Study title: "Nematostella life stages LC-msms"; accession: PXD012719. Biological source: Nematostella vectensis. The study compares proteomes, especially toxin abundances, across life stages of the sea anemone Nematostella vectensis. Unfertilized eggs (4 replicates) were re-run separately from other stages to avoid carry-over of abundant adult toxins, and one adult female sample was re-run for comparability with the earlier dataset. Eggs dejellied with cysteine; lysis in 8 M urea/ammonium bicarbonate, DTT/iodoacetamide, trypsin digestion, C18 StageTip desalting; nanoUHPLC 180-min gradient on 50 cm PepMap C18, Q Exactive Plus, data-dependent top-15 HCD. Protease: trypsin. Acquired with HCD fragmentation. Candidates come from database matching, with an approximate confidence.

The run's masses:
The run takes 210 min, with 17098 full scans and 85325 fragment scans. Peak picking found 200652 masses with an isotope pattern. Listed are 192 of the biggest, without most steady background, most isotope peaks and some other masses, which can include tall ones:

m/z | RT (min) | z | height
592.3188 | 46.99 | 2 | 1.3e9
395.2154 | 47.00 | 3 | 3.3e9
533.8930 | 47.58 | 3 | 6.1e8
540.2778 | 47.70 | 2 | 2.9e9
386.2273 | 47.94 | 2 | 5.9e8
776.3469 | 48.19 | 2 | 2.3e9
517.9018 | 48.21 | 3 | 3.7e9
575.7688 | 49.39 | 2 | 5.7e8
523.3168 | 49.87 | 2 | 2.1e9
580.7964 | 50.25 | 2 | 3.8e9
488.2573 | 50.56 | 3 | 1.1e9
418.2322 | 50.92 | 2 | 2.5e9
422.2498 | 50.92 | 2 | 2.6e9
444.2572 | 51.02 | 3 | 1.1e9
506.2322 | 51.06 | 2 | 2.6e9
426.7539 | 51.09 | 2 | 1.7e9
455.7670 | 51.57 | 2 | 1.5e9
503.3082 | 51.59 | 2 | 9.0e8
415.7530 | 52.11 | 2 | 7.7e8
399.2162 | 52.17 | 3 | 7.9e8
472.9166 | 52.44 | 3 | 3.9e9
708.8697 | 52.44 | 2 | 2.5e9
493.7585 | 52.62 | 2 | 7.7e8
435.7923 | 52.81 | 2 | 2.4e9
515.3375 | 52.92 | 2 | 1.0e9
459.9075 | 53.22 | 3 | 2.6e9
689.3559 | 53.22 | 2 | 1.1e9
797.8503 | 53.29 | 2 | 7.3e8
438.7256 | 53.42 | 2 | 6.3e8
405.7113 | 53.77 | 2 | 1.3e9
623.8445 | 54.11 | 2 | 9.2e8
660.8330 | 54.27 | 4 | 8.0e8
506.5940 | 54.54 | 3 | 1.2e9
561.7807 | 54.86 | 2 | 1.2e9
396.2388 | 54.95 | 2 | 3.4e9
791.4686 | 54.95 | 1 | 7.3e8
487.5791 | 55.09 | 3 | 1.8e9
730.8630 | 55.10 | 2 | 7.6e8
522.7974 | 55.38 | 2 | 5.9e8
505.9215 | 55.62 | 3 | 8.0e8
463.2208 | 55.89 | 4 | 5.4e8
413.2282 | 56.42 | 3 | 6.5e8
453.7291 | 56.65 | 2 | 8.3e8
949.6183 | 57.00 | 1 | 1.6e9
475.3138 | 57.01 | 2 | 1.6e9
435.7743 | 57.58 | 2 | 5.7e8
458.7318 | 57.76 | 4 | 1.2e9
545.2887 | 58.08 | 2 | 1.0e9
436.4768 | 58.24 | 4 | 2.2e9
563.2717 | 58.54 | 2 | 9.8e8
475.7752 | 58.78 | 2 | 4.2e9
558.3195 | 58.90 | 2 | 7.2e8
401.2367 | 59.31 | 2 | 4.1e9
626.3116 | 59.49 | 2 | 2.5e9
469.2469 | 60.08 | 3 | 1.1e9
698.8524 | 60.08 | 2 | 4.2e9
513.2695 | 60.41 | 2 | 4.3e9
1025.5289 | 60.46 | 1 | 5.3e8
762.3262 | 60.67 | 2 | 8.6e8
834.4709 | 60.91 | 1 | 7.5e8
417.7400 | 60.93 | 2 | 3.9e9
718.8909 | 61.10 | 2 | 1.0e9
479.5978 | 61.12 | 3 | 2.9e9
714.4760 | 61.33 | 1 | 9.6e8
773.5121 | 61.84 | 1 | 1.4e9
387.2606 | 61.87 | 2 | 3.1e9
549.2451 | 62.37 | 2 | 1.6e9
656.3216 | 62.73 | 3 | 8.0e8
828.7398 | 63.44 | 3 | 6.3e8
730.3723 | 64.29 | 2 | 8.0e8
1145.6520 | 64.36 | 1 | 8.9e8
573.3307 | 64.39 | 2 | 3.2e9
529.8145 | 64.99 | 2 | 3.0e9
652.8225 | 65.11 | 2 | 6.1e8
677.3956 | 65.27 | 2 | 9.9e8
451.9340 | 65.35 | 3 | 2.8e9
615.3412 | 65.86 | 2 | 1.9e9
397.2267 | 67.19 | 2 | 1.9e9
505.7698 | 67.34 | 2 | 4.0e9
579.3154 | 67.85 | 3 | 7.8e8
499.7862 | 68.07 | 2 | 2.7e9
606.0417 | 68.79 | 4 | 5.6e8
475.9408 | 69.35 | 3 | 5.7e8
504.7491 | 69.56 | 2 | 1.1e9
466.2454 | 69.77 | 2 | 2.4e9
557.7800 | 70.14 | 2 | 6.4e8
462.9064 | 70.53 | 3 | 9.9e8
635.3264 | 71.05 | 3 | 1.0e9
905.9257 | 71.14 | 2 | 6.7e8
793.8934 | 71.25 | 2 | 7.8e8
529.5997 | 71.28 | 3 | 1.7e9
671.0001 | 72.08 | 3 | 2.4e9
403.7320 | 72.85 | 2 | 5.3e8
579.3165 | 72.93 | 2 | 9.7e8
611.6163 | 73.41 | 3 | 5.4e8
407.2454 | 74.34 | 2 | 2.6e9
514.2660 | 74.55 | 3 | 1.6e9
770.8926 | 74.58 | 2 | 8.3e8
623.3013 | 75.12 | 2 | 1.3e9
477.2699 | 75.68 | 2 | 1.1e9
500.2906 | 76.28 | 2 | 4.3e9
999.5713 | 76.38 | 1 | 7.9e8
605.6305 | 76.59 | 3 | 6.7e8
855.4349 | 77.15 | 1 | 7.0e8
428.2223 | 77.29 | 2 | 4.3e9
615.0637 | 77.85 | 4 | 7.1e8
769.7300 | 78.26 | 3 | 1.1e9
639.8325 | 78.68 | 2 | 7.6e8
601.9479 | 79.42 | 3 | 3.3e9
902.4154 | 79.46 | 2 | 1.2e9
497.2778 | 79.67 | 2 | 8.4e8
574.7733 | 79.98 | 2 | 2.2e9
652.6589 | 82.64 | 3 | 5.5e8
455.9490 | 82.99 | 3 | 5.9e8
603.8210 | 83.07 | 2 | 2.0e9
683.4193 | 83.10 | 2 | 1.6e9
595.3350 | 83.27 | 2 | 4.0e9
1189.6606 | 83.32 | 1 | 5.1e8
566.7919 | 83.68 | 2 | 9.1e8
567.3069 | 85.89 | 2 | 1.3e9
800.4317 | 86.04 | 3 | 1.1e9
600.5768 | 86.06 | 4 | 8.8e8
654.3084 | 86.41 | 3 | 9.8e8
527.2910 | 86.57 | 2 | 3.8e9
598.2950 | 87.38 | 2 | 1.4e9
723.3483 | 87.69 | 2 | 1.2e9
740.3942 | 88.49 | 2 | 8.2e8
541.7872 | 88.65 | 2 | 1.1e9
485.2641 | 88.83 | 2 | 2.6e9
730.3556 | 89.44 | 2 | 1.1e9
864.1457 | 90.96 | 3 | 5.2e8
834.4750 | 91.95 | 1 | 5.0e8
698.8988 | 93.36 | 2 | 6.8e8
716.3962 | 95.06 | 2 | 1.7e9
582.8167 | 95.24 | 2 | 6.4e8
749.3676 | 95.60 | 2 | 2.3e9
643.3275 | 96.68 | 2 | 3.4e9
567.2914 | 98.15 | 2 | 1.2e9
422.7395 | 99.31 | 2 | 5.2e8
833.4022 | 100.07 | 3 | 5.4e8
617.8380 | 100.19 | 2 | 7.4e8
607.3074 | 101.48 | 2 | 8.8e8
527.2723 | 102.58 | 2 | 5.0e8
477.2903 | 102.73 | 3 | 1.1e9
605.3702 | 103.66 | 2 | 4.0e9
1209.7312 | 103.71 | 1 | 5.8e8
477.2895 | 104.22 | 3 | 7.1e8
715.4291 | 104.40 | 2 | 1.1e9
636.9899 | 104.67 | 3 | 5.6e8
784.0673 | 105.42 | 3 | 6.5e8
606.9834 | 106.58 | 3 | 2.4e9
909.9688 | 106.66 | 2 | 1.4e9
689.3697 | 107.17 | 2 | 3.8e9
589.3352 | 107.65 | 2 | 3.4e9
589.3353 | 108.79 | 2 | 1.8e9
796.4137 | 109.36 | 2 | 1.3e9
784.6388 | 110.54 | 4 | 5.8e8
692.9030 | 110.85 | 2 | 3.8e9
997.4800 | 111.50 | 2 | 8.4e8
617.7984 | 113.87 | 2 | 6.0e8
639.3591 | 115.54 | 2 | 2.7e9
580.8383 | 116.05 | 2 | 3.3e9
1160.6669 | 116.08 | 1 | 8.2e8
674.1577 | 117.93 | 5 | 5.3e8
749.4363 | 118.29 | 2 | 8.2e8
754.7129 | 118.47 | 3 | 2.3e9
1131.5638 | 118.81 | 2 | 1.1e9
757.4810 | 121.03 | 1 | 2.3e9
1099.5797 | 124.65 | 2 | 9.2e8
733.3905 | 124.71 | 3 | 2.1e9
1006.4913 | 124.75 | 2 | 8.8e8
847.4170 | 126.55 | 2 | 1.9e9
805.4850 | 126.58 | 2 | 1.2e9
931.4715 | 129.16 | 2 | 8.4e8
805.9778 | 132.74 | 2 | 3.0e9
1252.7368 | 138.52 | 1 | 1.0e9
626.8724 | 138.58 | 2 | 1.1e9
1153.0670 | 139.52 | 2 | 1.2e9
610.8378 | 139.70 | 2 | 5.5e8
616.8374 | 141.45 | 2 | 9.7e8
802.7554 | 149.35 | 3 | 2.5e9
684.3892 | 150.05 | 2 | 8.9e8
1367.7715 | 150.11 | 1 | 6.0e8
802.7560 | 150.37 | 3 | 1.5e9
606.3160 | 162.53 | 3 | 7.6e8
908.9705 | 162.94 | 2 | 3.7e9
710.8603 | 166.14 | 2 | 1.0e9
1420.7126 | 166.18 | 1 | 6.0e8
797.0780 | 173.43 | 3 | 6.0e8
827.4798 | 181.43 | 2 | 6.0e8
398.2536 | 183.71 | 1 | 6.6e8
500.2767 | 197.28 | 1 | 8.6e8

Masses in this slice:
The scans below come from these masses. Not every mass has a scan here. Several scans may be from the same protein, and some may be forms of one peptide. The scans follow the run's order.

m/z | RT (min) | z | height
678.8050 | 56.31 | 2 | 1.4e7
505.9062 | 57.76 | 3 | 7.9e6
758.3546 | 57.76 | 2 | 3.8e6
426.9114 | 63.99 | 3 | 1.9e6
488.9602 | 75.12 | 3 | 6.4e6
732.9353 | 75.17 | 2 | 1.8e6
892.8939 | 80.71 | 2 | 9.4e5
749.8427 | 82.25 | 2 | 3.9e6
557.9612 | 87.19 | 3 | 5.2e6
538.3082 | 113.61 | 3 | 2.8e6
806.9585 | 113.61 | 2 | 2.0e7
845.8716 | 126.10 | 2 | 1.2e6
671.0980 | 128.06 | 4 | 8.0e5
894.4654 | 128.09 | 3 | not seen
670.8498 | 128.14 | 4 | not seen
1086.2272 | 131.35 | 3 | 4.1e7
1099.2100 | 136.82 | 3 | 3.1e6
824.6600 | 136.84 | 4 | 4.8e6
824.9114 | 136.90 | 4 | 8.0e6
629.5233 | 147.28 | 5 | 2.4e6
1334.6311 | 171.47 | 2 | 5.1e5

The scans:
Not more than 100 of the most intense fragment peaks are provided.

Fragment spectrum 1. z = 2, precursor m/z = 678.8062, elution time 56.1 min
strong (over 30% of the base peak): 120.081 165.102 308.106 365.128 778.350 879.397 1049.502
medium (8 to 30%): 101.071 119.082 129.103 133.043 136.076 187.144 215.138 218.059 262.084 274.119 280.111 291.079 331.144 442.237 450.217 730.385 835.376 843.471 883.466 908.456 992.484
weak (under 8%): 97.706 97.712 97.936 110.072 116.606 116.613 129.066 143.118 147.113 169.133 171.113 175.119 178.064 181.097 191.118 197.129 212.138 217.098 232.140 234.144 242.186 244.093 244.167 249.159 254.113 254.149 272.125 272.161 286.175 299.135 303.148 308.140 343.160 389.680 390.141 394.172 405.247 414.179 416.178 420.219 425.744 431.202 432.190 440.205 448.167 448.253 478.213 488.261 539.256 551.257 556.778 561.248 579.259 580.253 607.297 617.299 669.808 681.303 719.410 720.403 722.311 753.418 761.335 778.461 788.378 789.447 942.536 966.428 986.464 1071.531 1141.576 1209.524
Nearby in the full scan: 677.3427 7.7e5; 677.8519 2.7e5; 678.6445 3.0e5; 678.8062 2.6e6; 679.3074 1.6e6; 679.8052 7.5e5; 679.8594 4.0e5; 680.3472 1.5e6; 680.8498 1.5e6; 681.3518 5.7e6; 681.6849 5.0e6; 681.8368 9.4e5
Peptide: FC[Carbamidomethyl]GITPTC[Carbamidomethyl]STGR (confidence 99%)
From: NACHT domain-containing protein (NEMVEDRAFT_v1g94204, A7RUS0)
Peak identities:
175.119	y1
232.140	y2
420.219	y4
580.253	y5
681.303	y6
778.350	y7
389.680	y7(2+)
879.397	y8
440.205	y8(2+)
992.484	y9
1049.502	y10
1209.524	y11
308.106	b2
365.128	b3
478.213	b4
579.259	b5
431.202	y8-H2O(2+)
561.248	b5-H2O
280.111	a2
450.217	a4
669.808	parent-H2O(2+)
143.118	GI-CO internal
171.113	GI internal
187.144	IT-CO internal
197.129	IT-H2O internal
215.138	IT internal
218.059	C[Carbamidomethyl]G internal
254.149	GIT-H2O internal
262.084	TC[Carbamidomethyl] internal
272.161	GIT internal
331.144	C[Carbamidomethyl]GI internal
432.190	C[Carbamidomethyl]GIT internal
120.081	immonium F
133.043	immonium C(cam)

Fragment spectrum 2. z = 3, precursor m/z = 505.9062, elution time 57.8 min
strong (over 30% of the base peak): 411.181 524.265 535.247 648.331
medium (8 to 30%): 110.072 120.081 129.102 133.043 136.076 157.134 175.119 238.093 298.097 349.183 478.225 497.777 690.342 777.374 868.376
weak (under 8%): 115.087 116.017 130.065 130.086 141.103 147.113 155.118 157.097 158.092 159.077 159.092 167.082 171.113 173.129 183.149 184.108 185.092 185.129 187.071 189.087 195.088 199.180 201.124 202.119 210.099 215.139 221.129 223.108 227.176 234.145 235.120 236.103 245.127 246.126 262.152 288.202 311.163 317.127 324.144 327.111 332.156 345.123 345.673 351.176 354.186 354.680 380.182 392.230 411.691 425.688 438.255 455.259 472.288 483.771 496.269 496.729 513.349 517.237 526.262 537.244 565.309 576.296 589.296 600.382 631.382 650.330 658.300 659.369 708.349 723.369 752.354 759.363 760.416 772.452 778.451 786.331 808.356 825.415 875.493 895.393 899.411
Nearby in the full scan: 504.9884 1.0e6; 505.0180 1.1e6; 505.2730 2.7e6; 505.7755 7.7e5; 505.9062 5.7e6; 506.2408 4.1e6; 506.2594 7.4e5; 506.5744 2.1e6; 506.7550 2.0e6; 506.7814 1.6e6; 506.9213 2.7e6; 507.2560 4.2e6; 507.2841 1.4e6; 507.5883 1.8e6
Peptide: C[Carbamidomethyl]HLIPSC[Carbamidomethyl]LGESSR (confidence 99%)
From: NACHT domain-containing protein (NEMVEDRAFT_v1g94204, A7RUS0)
Peak identities:
175.119	y1
262.152	y2
349.183	y3
478.225	y4
535.247	y5
648.331	y6
808.356	y7
895.393	y8
496.729	y9(2+)
298.097	b2
411.181	b3
524.265	b4
311.163	b5(2+)
708.349	b6
354.680	b6(2+)
868.376	b7
158.092	y1-NH3
245.127	y2-NH3
332.156	y3-NH3
517.237	y5-H2O
690.342	b6-H2O
345.673	b6-H2O(2+)
425.688	b7-H2O(2+)
133.043	a1
496.269	a4
157.097	PS-CO internal
159.077	GE-CO internal
167.082	PS-H2O internal
171.113	LG internal
185.092	PS internal
187.071	GE internal
199.180	LI-CO internal
227.176	LI internal
327.111	PSC[Carbamidomethyl]-H2O internal
345.123	PSC[Carbamidomethyl] internal
110.072	immonium H

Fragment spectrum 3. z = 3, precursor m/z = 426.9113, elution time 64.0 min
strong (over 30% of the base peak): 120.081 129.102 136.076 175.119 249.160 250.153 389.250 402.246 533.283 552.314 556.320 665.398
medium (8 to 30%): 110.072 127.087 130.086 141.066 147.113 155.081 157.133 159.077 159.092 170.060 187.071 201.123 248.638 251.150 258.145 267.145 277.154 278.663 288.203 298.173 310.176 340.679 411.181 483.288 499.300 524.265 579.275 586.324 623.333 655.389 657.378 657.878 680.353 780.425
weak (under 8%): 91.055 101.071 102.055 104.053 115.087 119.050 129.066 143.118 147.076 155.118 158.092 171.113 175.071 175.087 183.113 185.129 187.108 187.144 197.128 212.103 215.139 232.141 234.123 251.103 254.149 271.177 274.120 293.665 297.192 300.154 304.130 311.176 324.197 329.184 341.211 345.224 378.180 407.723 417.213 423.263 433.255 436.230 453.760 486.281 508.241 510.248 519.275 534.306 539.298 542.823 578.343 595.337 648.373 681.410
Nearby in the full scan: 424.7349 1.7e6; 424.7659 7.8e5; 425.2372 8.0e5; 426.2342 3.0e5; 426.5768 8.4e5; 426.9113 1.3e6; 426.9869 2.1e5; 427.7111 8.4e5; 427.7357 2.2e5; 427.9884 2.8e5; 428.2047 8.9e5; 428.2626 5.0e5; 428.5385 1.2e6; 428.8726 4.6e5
Peptide: LHC[Carbamidomethyl]LVVGPGLGR picked at isotope +1 (confidence 99%)
From: ATP-dependent (S)-NAD(P)H-hydrate dehydratase (v1g162096, A7RRZ8)
Peak identities:
175.119	y1
232.141	y2
345.224	y3
402.246	y4
499.300	y5
250.153	y5(2+)
556.320	y6
278.663	y6(2+)
655.389	y7
251.150	b2
411.181	b3
524.265	b4
623.333	b5
158.092	y1-NH3
539.298	y6-NH3
595.337	a5
212.103	GPG internal
254.149	VGP internal
510.248	HC[Carbamidomethyl]LV internal
110.072	immonium H

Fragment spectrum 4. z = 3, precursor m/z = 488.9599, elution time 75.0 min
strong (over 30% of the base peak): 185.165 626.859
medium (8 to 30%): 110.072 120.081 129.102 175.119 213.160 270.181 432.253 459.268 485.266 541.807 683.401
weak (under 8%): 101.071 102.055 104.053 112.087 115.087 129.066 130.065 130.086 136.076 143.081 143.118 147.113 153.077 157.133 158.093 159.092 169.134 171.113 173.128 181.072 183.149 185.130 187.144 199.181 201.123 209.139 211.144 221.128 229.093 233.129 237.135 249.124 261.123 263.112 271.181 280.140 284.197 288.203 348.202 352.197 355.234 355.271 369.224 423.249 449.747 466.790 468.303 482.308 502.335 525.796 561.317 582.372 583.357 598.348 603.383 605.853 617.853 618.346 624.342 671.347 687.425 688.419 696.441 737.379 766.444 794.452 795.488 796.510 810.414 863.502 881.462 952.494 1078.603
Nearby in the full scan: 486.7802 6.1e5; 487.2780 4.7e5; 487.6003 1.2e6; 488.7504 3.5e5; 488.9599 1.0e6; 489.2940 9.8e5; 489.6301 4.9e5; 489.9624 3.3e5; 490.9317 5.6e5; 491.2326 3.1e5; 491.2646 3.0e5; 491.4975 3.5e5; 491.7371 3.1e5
Peptide: VLGLLAARPDGINR (confidence 98%)
From: NACHT domain-containing protein (NEMVEDRAFT_v1g94204, A7RUS0)
Peak identities:
175.119	y1
459.268	y4
671.347	y6
449.747	y8(2+)
485.266	y9(2+)
541.807	y10(2+)
598.348	y11(2+)
626.859	y12(2+)
683.401	y13(2+)
213.160	b2
270.181	b3
158.093	y1-NH3
810.414	y7-NH3
881.462	y8-NH3
952.494	y9-NH3
617.853	y12-H2O(2+)
618.346	y12-NH3(2+)
185.165	a2
115.087	AA-CO internal
143.081	AA internal
143.118	LG-CO internal
157.133	LA-CO internal
171.113	LG internal
185.130	LA internal
284.197	LGL internal
355.234	GLLA internal
112.087	immonium R-NH3

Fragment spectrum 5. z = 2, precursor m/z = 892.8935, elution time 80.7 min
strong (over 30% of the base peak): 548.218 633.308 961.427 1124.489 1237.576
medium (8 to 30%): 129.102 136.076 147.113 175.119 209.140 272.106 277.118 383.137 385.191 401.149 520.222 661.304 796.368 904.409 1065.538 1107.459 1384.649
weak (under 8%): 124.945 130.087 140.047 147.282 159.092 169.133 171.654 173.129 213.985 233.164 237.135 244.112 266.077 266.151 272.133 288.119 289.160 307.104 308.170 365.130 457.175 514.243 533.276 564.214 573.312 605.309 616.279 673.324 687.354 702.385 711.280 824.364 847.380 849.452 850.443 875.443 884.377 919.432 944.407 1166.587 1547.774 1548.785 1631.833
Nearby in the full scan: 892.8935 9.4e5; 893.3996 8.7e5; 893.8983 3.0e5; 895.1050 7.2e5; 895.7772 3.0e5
Peptide: C[Pyro-carbamidomethyl]KEFIYGGC[Carbamidomethyl]NGNLNR (confidence 75%)
From: BPTI/Kunitz inhibitor domain-containing protein (NEMVEDRAFT_v1g102600, A7S322), if the peptide is right
Peak identities:
175.119	y1
289.160	y2
573.312	y5
687.354	y6
847.380	y7
904.409	y8
961.427	y9
1124.489	y10
1237.576	y11
1384.649	y12
272.106	b2
401.149	b3
548.218	b4
661.304	b5
824.364	b6
272.133	y2-NH3
944.407	y9-NH3
1107.459	y10-NH3
383.137	b3-H2O
244.112	a2
520.222	a4
633.308	a5
796.368	a6
884.377	parent-NH3(2+)
277.118	EF internal
136.076	immonium Y

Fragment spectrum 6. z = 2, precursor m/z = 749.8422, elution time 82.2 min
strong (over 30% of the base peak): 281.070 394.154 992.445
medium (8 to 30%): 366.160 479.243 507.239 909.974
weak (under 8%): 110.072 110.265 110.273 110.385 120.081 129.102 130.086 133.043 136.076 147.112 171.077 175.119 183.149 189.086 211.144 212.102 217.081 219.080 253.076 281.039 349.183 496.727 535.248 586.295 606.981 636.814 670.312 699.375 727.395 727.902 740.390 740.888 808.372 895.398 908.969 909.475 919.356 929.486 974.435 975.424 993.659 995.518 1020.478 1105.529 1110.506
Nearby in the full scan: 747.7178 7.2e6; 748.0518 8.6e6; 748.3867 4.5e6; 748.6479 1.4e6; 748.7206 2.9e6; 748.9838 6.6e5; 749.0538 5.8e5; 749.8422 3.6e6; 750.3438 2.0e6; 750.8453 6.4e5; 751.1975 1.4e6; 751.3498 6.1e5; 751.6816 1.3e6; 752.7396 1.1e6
Against scan 2, the neutral mass is about 17.03 Da lighter. Shared peaks include scan 2's y1, y3, y5, y8 and y9(2+). Moved by the same mass: that scan's b2 to 281.070, b3 to 394.154, b4 to 507.239.
Peptide: C[Pyro-carbamidomethyl]HLIPSC[Carbamidomethyl]LGESSR (confidence 75%)
From: NACHT domain-containing protein (NEMVEDRAFT_v1g94204, A7RUS0), if the peptide is right
Peak identities:
175.119	y1
349.183	y3
535.248	y5
895.398	y8
992.445	y9
496.727	y9(2+)
1105.529	y10
281.070	b2
394.154	b3
507.239	b4
974.435	y9-H2O
975.424	y9-NH3
253.076	a2
366.160	a3
479.243	a4
183.149	IP-CO internal
189.086	ES-CO internal
211.144	IP internal
217.081	ES internal
110.072	immonium H
133.043	immonium C(cam)

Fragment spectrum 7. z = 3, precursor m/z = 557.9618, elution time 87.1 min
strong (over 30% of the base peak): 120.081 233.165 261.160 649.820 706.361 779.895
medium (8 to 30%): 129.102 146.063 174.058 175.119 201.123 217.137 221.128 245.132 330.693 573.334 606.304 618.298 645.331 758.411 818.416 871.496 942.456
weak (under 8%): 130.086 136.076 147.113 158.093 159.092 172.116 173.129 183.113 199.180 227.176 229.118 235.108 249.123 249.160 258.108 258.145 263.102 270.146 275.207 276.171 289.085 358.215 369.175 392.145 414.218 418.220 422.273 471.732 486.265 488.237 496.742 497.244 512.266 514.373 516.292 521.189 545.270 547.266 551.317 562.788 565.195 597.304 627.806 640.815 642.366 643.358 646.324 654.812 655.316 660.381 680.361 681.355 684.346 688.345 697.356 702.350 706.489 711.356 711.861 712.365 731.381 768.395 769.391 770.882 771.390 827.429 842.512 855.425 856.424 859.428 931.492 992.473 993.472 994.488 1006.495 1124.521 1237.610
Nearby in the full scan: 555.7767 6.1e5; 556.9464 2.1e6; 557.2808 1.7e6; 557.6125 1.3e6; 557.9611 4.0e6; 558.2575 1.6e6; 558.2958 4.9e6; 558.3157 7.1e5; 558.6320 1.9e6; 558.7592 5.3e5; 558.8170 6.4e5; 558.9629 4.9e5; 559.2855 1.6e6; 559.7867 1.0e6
Peptide: IFLSSTFTDTRLDR (confidence 99%)
From: NACHT domain-containing protein (NEMVEDRAFT_v1g94204, A7RUS0)
Peak identities:
175.119	y1
660.381	y5
330.693	y5(2+)
512.266	y8(2+)
562.788	y9(2+)
606.304	y10(2+)
649.820	y11(2+)
706.361	y12(2+)
779.895	y13(2+)
261.160	b2
158.093	y1-NH3
642.366	y5-H2O
643.358	y5-NH3
859.428	y7-NH3
1006.495	y8-NH3
597.304	y10-H2O(2+)
640.815	y11-H2O(2+)
697.356	y12-H2O(2+)
771.390	y13-NH3(2+)
994.488	b9-H2O
233.165	a2
173.129	LS-CO internal
183.113	LS-H2O internal
201.123	LS internal
221.128	TF-CO internal
229.118	LD internal
249.123	TF internal
486.265	DTRL internal
120.081	immonium F

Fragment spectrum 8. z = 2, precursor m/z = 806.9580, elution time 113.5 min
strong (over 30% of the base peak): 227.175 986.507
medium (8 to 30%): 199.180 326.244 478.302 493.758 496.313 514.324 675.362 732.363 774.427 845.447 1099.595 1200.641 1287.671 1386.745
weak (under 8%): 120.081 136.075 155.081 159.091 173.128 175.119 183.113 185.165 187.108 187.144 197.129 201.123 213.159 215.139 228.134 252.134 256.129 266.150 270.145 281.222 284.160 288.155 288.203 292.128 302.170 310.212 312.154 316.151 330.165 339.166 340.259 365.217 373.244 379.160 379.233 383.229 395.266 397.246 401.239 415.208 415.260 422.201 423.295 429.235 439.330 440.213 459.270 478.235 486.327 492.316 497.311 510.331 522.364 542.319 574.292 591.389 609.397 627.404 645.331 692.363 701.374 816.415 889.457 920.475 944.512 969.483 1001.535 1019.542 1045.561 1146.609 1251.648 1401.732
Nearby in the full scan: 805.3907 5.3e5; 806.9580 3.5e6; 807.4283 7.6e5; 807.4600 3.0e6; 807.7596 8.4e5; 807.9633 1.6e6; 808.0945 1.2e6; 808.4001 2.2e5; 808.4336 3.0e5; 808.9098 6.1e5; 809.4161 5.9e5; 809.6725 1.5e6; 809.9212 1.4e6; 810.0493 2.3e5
Peptide: LIVSTLPDVGGC[Carbamidomethyl]LLR (confidence 99%)
From: NACHT domain-containing protein (NEMVEDRAFT_v1g94204, A7RUS0)
Peak identities:
175.119	y1
288.203	y2
675.362	y6
774.427	y7
889.457	y8
986.507	y9
493.758	y9(2+)
1099.595	y10
1200.641	y11
1287.671	y12
1386.745	y13
227.175	b2
326.244	b3
514.324	b5
627.404	b6
969.483	y9-NH3
395.266	b4-H2O
496.313	b5-H2O
609.397	b6-H2O
199.180	a2
486.327	a5
185.165	IV-CO internal
187.108	VS internal
187.144	TL-CO internal
197.129	TL-H2O internal
213.159	IV internal
215.139	TL internal
270.145	VST-H2O internal
284.160	STL-H2O internal
288.155	VST internal
302.170	STL internal
312.154	PDV internal
401.239	IVST internal

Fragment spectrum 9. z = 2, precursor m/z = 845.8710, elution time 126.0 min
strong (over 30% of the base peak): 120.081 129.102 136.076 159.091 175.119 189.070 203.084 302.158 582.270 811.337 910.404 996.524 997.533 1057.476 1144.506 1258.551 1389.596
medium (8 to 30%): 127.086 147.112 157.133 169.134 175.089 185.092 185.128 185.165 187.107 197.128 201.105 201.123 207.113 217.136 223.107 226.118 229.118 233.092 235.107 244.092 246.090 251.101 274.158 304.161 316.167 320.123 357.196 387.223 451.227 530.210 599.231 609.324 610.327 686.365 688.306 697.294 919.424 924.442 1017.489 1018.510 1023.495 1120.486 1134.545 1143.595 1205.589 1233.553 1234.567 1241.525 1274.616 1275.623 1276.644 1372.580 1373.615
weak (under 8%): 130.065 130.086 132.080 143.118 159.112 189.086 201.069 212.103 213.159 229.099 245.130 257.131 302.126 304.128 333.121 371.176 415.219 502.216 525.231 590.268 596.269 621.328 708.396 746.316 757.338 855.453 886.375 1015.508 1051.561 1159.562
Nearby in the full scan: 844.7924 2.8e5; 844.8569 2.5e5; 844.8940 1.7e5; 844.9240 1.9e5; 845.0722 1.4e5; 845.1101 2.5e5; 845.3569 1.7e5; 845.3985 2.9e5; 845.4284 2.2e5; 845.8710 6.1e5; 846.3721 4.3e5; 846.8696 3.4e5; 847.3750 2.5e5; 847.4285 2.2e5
Peptide: MGIMNSFVNDMFER (confidence 99%)
From: Histone H2B (NEMVEDRAFT_v1g204099, A7RYP9)
Peak identities:
175.119	y1
304.161	y2
451.227	y3
582.270	y4
697.294	y5
811.337	y6
910.404	y7
1057.476	y8
1144.506	y9
1258.551	y10
1389.596	y11
189.070	b2
302.158	b3
1241.525	y10-NH3
1372.580	y11-NH3
530.210	b5-NH3
274.158	a3
207.113	SF-CO internal
217.136	IM-CO internal
235.107	SF internal
245.130	IM internal
246.090	MN internal
333.121	MNS internal
120.081	immonium F

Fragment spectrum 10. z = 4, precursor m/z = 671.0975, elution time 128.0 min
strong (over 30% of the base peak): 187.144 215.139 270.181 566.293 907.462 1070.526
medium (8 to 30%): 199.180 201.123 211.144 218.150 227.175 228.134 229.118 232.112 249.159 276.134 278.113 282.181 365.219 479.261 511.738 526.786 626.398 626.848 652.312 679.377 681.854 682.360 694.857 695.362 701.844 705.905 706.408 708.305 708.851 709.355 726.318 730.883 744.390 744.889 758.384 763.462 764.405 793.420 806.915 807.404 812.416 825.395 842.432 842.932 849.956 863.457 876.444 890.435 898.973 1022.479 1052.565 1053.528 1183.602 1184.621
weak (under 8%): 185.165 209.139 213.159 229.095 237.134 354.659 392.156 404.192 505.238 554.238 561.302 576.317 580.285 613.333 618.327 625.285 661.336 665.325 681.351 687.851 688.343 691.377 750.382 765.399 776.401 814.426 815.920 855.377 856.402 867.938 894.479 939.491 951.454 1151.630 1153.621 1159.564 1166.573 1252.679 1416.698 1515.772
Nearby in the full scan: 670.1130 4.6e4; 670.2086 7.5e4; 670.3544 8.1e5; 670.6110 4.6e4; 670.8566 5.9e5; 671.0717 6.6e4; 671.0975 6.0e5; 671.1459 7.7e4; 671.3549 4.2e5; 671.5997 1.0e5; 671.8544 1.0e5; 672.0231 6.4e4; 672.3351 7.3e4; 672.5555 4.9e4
Peptide: HVAMDATVQSLFQTVSAMHPQLLR picked at isotope +1 (confidence 90%)
From: Hepatocyte growth factor-regulated tyrosine kinase substrate helical domain-containing protein (NEMVEDRAFT_v1g202369, A7RUJ3)
Peak identities:
626.398	y5
763.462	y6
1052.565	y9
526.786	y9(2+)
1151.630	y10
576.317	y10(2+)
1252.679	y11
626.848	y11(2+)
764.405	y13(2+)
237.134	b2
554.238	b5
625.285	b6
726.318	b7
825.395	b8
618.327	y11-NH3(2+)
682.360	y12-NH3(2+)
708.305	b7-H2O
354.659	b7-H2O(2+)
404.192	b8-H2O(2+)
1022.479	b10-H2O
511.738	b10-H2O(2+)
209.139	a2

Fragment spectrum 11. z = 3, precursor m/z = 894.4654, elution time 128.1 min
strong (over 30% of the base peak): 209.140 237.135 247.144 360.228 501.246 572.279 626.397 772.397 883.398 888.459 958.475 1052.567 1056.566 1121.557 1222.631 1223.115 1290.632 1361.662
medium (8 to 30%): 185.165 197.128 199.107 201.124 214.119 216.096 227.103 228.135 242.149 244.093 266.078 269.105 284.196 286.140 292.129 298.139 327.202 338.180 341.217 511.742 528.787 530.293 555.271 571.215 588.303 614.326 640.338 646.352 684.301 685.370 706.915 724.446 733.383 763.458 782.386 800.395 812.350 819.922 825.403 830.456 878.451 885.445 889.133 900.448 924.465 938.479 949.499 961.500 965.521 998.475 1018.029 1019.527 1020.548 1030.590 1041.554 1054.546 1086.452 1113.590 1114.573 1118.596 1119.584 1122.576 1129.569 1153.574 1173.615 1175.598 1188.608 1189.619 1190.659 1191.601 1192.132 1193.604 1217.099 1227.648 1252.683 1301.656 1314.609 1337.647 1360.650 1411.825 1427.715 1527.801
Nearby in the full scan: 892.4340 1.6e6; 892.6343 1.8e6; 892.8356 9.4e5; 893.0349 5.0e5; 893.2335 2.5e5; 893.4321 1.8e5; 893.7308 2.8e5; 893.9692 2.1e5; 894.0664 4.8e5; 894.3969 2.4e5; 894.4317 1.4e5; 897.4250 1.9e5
Peptide: HVAMDATVQSLFQTVSAMHPQLLR picked at isotope +1 (confidence 80%)
From: Hepatocyte growth factor-regulated tyrosine kinase substrate helical domain-containing protein (NEMVEDRAFT_v1g202369, A7RUJ3), if the peptide is right
Peak identities:
626.397	y5
763.458	y6
965.521	y8
1052.567	y9
1252.683	y11
1527.801	y13
1222.631	y22(2+)
237.135	b2
825.403	b8
1153.574	b11
511.742	b10-H2O(2+)
885.445	b17-NH3(2+)
209.140	a2
888.459	parent-NH3(3+)

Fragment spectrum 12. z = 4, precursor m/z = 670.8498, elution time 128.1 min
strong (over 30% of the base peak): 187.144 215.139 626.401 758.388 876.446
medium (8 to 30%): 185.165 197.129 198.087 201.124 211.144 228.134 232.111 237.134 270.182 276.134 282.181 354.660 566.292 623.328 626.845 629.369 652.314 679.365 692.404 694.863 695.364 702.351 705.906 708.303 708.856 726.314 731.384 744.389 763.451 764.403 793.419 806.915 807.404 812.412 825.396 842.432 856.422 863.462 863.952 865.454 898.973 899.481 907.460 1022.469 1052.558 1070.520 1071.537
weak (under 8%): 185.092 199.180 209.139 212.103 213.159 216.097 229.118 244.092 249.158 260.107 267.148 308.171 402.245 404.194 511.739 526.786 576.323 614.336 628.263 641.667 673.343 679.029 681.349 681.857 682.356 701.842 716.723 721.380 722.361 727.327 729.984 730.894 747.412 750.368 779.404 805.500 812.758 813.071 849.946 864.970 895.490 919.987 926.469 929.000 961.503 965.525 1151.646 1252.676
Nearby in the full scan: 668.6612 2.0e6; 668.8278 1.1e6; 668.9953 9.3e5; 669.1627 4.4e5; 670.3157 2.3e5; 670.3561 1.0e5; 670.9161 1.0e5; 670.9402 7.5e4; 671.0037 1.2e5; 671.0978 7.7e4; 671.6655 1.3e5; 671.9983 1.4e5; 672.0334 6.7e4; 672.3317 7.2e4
Peptide: HVAMDATVQSLFQTVSAMHPQLLR (confidence 90%)
From: Hepatocyte growth factor-regulated tyrosine kinase substrate helical domain-containing protein (NEMVEDRAFT_v1g202369, A7RUJ3)
Peak identities:
626.401	y5
763.451	y6
965.525	y8
1052.558	y9
526.786	y9(2+)
1151.646	y10
576.323	y10(2+)
1252.676	y11
626.845	y11(2+)
764.403	y13(2+)
237.134	b2
308.171	b3
726.314	b7
825.396	b8
681.857	y12-H2O(2+)
682.356	y12-NH3(2+)
919.987	y16-NH3(2+)
708.303	b7-H2O
354.660	b7-H2O(2+)
404.194	b8-H2O(2+)
1022.469	b10-H2O
511.739	b10-H2O(2+)
209.139	a2

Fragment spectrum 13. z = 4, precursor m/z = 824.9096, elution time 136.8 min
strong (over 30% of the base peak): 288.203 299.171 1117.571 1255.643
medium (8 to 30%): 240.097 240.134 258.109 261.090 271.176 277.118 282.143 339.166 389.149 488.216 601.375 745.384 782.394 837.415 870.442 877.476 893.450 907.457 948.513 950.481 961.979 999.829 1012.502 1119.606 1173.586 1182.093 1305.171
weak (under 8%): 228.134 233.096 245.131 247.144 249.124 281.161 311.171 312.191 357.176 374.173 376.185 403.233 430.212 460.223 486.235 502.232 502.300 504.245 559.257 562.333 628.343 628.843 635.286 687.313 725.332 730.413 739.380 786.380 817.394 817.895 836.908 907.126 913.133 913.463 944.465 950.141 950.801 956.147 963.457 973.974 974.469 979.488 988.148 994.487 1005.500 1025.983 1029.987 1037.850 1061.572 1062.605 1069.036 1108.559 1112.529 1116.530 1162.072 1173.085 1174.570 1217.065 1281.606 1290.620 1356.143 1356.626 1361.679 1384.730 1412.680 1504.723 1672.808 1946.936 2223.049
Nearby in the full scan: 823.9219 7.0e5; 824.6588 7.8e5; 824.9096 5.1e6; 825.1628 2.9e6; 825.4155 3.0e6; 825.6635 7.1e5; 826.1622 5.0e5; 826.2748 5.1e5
Peptide: NALMEQVFEPLTHLC[Carbamidomethyl]QEHGLAFEVVDLR picked at isotope +1 (confidence 99%)
From: NACHT domain-containing protein (NEMVEDRAFT_v1g94204, A7RUS0)
Peak identities:
288.203	y2
403.233	y3
502.300	y4
601.375	y5
730.413	y6
877.476	y7
948.513	y8
628.343	y11(2+)
1384.730	y12
1672.808	y14
836.908	y14(2+)
893.450	y15(2+)
961.979	y16(2+)
1012.502	y17(2+)
1069.036	y18(2+)
1117.571	y19(2+)
745.384	y19(3+)
1182.093	y20(2+)
1255.643	y21(2+)
837.415	y21(3+)
1305.171	y22(2+)
870.442	y22(3+)
913.133	y23(3+)
956.147	y24(3+)
999.829	y25(3+)
299.171	b3
430.212	b4
559.257	b5
687.313	b6
786.380	b7
1174.570	b20(2+)
1504.723	b26(2+)
1108.559	y19-H2O(2+)
1173.085	y20-H2O(2+)
1173.586	y20-NH3(2+)
281.161	b3-H2O
282.143	b3-NH3
271.176	a3
228.134	QV internal
233.096	ME-CO internal
240.097	EQ-H2O internal
245.131	LM internal
247.144	VF internal
249.124	FE-CO internal
258.109	EQ internal
261.090	ME internal
277.118	FE internal
312.191	PLT internal
339.166	EQV-H2O internal
357.176	EQV internal
374.173	LME internal
376.185	VFE internal
389.149	MEQ internal
488.216	MEQV internal
502.232	LMEQ internal
504.245	EQVF internal
562.333	PLTHL internal
628.843	y11(2+) iso1
913.463	y23(3+) iso1

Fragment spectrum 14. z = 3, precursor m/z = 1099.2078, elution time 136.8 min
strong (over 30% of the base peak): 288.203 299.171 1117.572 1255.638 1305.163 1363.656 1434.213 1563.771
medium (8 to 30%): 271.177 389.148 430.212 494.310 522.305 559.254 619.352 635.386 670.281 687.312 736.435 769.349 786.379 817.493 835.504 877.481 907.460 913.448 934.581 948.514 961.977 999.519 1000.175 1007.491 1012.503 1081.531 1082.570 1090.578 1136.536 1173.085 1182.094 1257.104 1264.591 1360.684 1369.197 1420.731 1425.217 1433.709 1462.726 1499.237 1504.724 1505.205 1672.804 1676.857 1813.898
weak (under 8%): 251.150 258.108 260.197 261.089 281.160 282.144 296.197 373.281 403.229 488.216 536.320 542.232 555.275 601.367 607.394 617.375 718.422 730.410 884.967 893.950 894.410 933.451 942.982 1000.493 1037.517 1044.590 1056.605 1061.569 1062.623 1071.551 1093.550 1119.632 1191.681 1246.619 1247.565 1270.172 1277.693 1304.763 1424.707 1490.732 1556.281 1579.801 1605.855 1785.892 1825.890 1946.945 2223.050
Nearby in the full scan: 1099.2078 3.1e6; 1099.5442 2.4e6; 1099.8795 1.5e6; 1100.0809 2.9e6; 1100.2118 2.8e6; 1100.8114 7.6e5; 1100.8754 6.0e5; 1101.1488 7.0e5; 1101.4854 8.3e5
Peptide: NALMEQVFEPLTHLC[Carbamidomethyl]QEHGLAFEVVDLR (confidence 99%)
From: NACHT domain-containing protein (NEMVEDRAFT_v1g94204, A7RUS0)
Peak identities:
288.203	y2
403.229	y3
601.367	y5
730.410	y6
877.481	y7
948.514	y8
1672.804	y14
1785.892	y15
961.977	y16(2+)
1012.503	y17(2+)
1117.572	y19(2+)
1182.094	y20(2+)
1255.638	y21(2+)
1305.163	y22(2+)
1369.197	y23(2+)
1433.709	y24(2+)
1499.237	y25(2+)
1037.517	y26(3+)
299.171	b3
430.212	b4
559.254	b5
687.312	b6
786.379	b7
933.451	b8
1504.724	b26(2+)
1173.085	y20-H2O(2+)
1246.619	y21-H2O(2+)
1360.684	y23-NH3(2+)
1424.707	y24-H2O(2+)
1490.732	y25-NH3(2+)
281.160	b3-H2O
282.144	b3-NH3
542.232	b5-NH3
670.281	b6-NH3
769.349	b7-NH3
271.177	a3
251.150	HL internal
258.108	EQ internal
261.089	ME internal
389.148	MEQ internal
488.216	MEQV internal
1425.217	y24-H2O(2+) iso1
1434.213	y24(2+) iso1
Likely co-fragmented peptide: VTLAHLTVVQELC[Carbamidomethyl]DMDLLK, charge 2, m/z 1099.58; its peaks: y2 260.197, y3 373.281, b5 522.305, y5 619.352, b6 635.386, b7 736.435, b8 835.504, y7 894.410, y8 1007.491, y9 1136.536, b11 1191.681, y10 1264.591, b12 1304.763, y11 1363.656, y12 1462.726, y13 1563.771, y14 1676.857, b16 1825.890

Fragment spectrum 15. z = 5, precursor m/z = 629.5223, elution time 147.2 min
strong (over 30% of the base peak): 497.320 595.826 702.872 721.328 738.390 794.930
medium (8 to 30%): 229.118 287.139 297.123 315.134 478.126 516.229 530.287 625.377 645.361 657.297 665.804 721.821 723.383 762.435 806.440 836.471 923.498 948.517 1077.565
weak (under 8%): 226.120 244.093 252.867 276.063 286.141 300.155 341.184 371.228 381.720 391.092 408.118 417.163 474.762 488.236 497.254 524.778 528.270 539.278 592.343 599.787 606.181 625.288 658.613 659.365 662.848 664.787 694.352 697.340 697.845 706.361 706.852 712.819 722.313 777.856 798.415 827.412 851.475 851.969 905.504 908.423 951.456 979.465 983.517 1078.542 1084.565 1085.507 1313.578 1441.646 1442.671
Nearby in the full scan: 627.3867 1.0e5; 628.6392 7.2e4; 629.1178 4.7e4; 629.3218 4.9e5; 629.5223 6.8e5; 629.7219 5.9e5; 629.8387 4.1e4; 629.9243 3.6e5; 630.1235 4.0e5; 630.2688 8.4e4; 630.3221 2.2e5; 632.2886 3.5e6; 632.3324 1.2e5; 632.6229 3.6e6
Peptide: IDILHMLSC[Carbamidomethyl]DDQLLADVLEWHQPPKR picked at isotope +1 (confidence 99%)
From: NACHT domain-containing protein (NEMVEDRAFT_v1g94204, A7RUS0)
Peak identities:
497.320	y4
625.377	y5
762.435	y6
381.720	y6(2+)
948.517	y7
474.762	y7(2+)
1077.565	y8
539.278	y8(2+)
595.826	y9(2+)
645.361	y10(2+)
702.872	y11(2+)
738.390	y12(2+)
794.930	y13(2+)
530.287	y13(3+)
851.475	y14(2+)
229.118	b2
592.343	b5
723.383	b6
836.471	b7
923.498	b8
599.787	b10(2+)
1313.578	b11
657.297	b11(2+)
1441.646	b12
721.328	b12(2+)
777.856	b13(2+)
694.352	y11-NH3(2+)
905.504	b8-H2O
712.819	b12-NH3(2+)
226.120	QP internal
244.093	DQ internal
276.063	C[Carbamidomethyl]D internal
286.141	ADV internal
300.155	LAD internal
391.092	C[Carbamidomethyl]DD internal
478.126	SC[Carbamidomethyl]DD internal
851.969	y14(2+) iso1

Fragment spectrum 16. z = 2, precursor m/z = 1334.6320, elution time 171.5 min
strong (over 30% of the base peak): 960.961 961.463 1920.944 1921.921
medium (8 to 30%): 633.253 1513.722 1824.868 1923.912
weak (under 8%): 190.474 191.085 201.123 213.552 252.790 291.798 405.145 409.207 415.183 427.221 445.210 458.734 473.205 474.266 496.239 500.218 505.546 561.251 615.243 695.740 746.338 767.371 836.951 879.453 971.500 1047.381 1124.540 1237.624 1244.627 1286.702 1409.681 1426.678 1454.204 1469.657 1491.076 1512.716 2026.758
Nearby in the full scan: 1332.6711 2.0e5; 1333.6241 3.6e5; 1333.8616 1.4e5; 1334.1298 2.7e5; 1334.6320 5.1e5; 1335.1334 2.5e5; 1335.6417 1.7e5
Peptide: SMADIDLPPDVSGMINMLYEGLER picked at isotope +2 (confidence 90%)
From: NACHT domain-containing protein (NEMVEDRAFT_v1g94204, A7RUS0)
Peak identities:
474.266	y4
879.453	y7
1124.540	y9
1237.624	y10
1512.716	y13
960.961	y17(2+)
405.145	b4
633.253	b6
746.338	b7
500.218	b5-H2O
615.243	b6-H2O
191.085	a2
409.207	PPDV internal
415.183	ADID internal
496.239	PPDVS internal
961.463	y17(2+) iso1
1513.722	y13 iso1

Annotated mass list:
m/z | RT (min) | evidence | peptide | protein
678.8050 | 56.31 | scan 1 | FC[Carbamidomethyl]GITPTC[Carbamidomethyl]STGR | NACHT domain-containing protein (A7RUS0)
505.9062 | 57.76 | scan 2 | C[Carbamidomethyl]HLIPSC[Carbamidomethyl]LGESSR | NACHT domain-containing protein (A7RUS0)
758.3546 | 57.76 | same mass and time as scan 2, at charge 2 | C[Carbamidomethyl]HLIPSC[Carbamidomethyl]LGESSR | NACHT domain-containing protein (A7RUS0)
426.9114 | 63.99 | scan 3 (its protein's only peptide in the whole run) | LHC[Carbamidomethyl]LVVGPGLGR picked at isotope +1 | v1g162096 (rests on one peptide)
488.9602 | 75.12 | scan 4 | VLGLLAARPDGINR | NACHT domain-containing protein (A7RUS0)
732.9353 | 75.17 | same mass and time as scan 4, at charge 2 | VLGLLAARPDGINR | NACHT domain-containing protein (A7RUS0)
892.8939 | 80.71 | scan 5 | C[Pyro-carbamidomethyl]KEFIYGGC[Carbamidomethyl]NGNLNR (uncertain) | BPTI/Kunitz inhibitor domain-containing protein (A7S322), if the peptide is right
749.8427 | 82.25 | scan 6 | C[Pyro-carbamidomethyl]HLIPSC[Carbamidomethyl]LGESSR (uncertain) | NACHT domain-containing protein (A7RUS0), if the peptide is right
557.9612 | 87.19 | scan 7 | IFLSSTFTDTRLDR | NACHT domain-containing protein (A7RUS0)
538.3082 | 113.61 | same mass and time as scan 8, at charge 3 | LIVSTLPDVGGC[Carbamidomethyl]LLR | NACHT domain-containing protein (A7RUS0)
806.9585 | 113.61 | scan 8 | LIVSTLPDVGGC[Carbamidomethyl]LLR | NACHT domain-containing protein (A7RUS0)
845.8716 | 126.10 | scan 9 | MGIMNSFVNDMFER | Histone H2B (A7RYP9)
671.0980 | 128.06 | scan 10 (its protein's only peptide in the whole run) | HVAMDATVQSLFQTVSAMHPQLLR picked at isotope +1 | Hepatocyte growth factor-regulated tyrosine kinase substrate helical domain-containing protein (A7RUJ3) (rests on one peptide)
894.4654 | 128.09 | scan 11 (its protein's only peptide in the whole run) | HVAMDATVQSLFQTVSAMHPQLLR picked at isotope +1 (uncertain) | Hepatocyte growth factor-regulated tyrosine kinase substrate helical domain-containing protein (A7RUJ3), if the peptide is right (rests on one peptide)
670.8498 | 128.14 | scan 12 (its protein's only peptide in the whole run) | HVAMDATVQSLFQTVSAMHPQLLR | Hepatocyte growth factor-regulated tyrosine kinase substrate helical domain-containing protein (A7RUJ3) (rests on one peptide)
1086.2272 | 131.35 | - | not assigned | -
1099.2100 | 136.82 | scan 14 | NALMEQVFEPLTHLC[Carbamidomethyl]QEHGLAFEVVDLR | NACHT domain-containing protein (A7RUS0)
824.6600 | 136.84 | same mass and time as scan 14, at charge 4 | NALMEQVFEPLTHLC[Carbamidomethyl]QEHGLAFEVVDLR | NACHT domain-containing protein (A7RUS0)
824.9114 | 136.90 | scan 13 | NALMEQVFEPLTHLC[Carbamidomethyl]QEHGLAFEVVDLR picked at isotope +1 | NACHT domain-containing protein (A7RUS0)
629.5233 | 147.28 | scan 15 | IDILHMLSC[Carbamidomethyl]DDQLLADVLEWHQPPKR picked at isotope +1 | NACHT domain-containing protein (A7RUS0)
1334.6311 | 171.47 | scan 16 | SMADIDLPPDVSGMINMLYEGLER picked at isotope +2 | NACHT domain-containing protein (A7RUS0)

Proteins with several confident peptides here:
- Scans 1, 2, 4, 7, 8, 13, 14, 15 and 16: 8 peptides of NACHT domain-containing protein (NEMVEDRAFT_v1g94204, A7RUS0). These scans cover residues 6-47, 213-225, 350-361, 438-452, 525-548 and 558-597 of its 631 residues. Scan 6 may belong here too.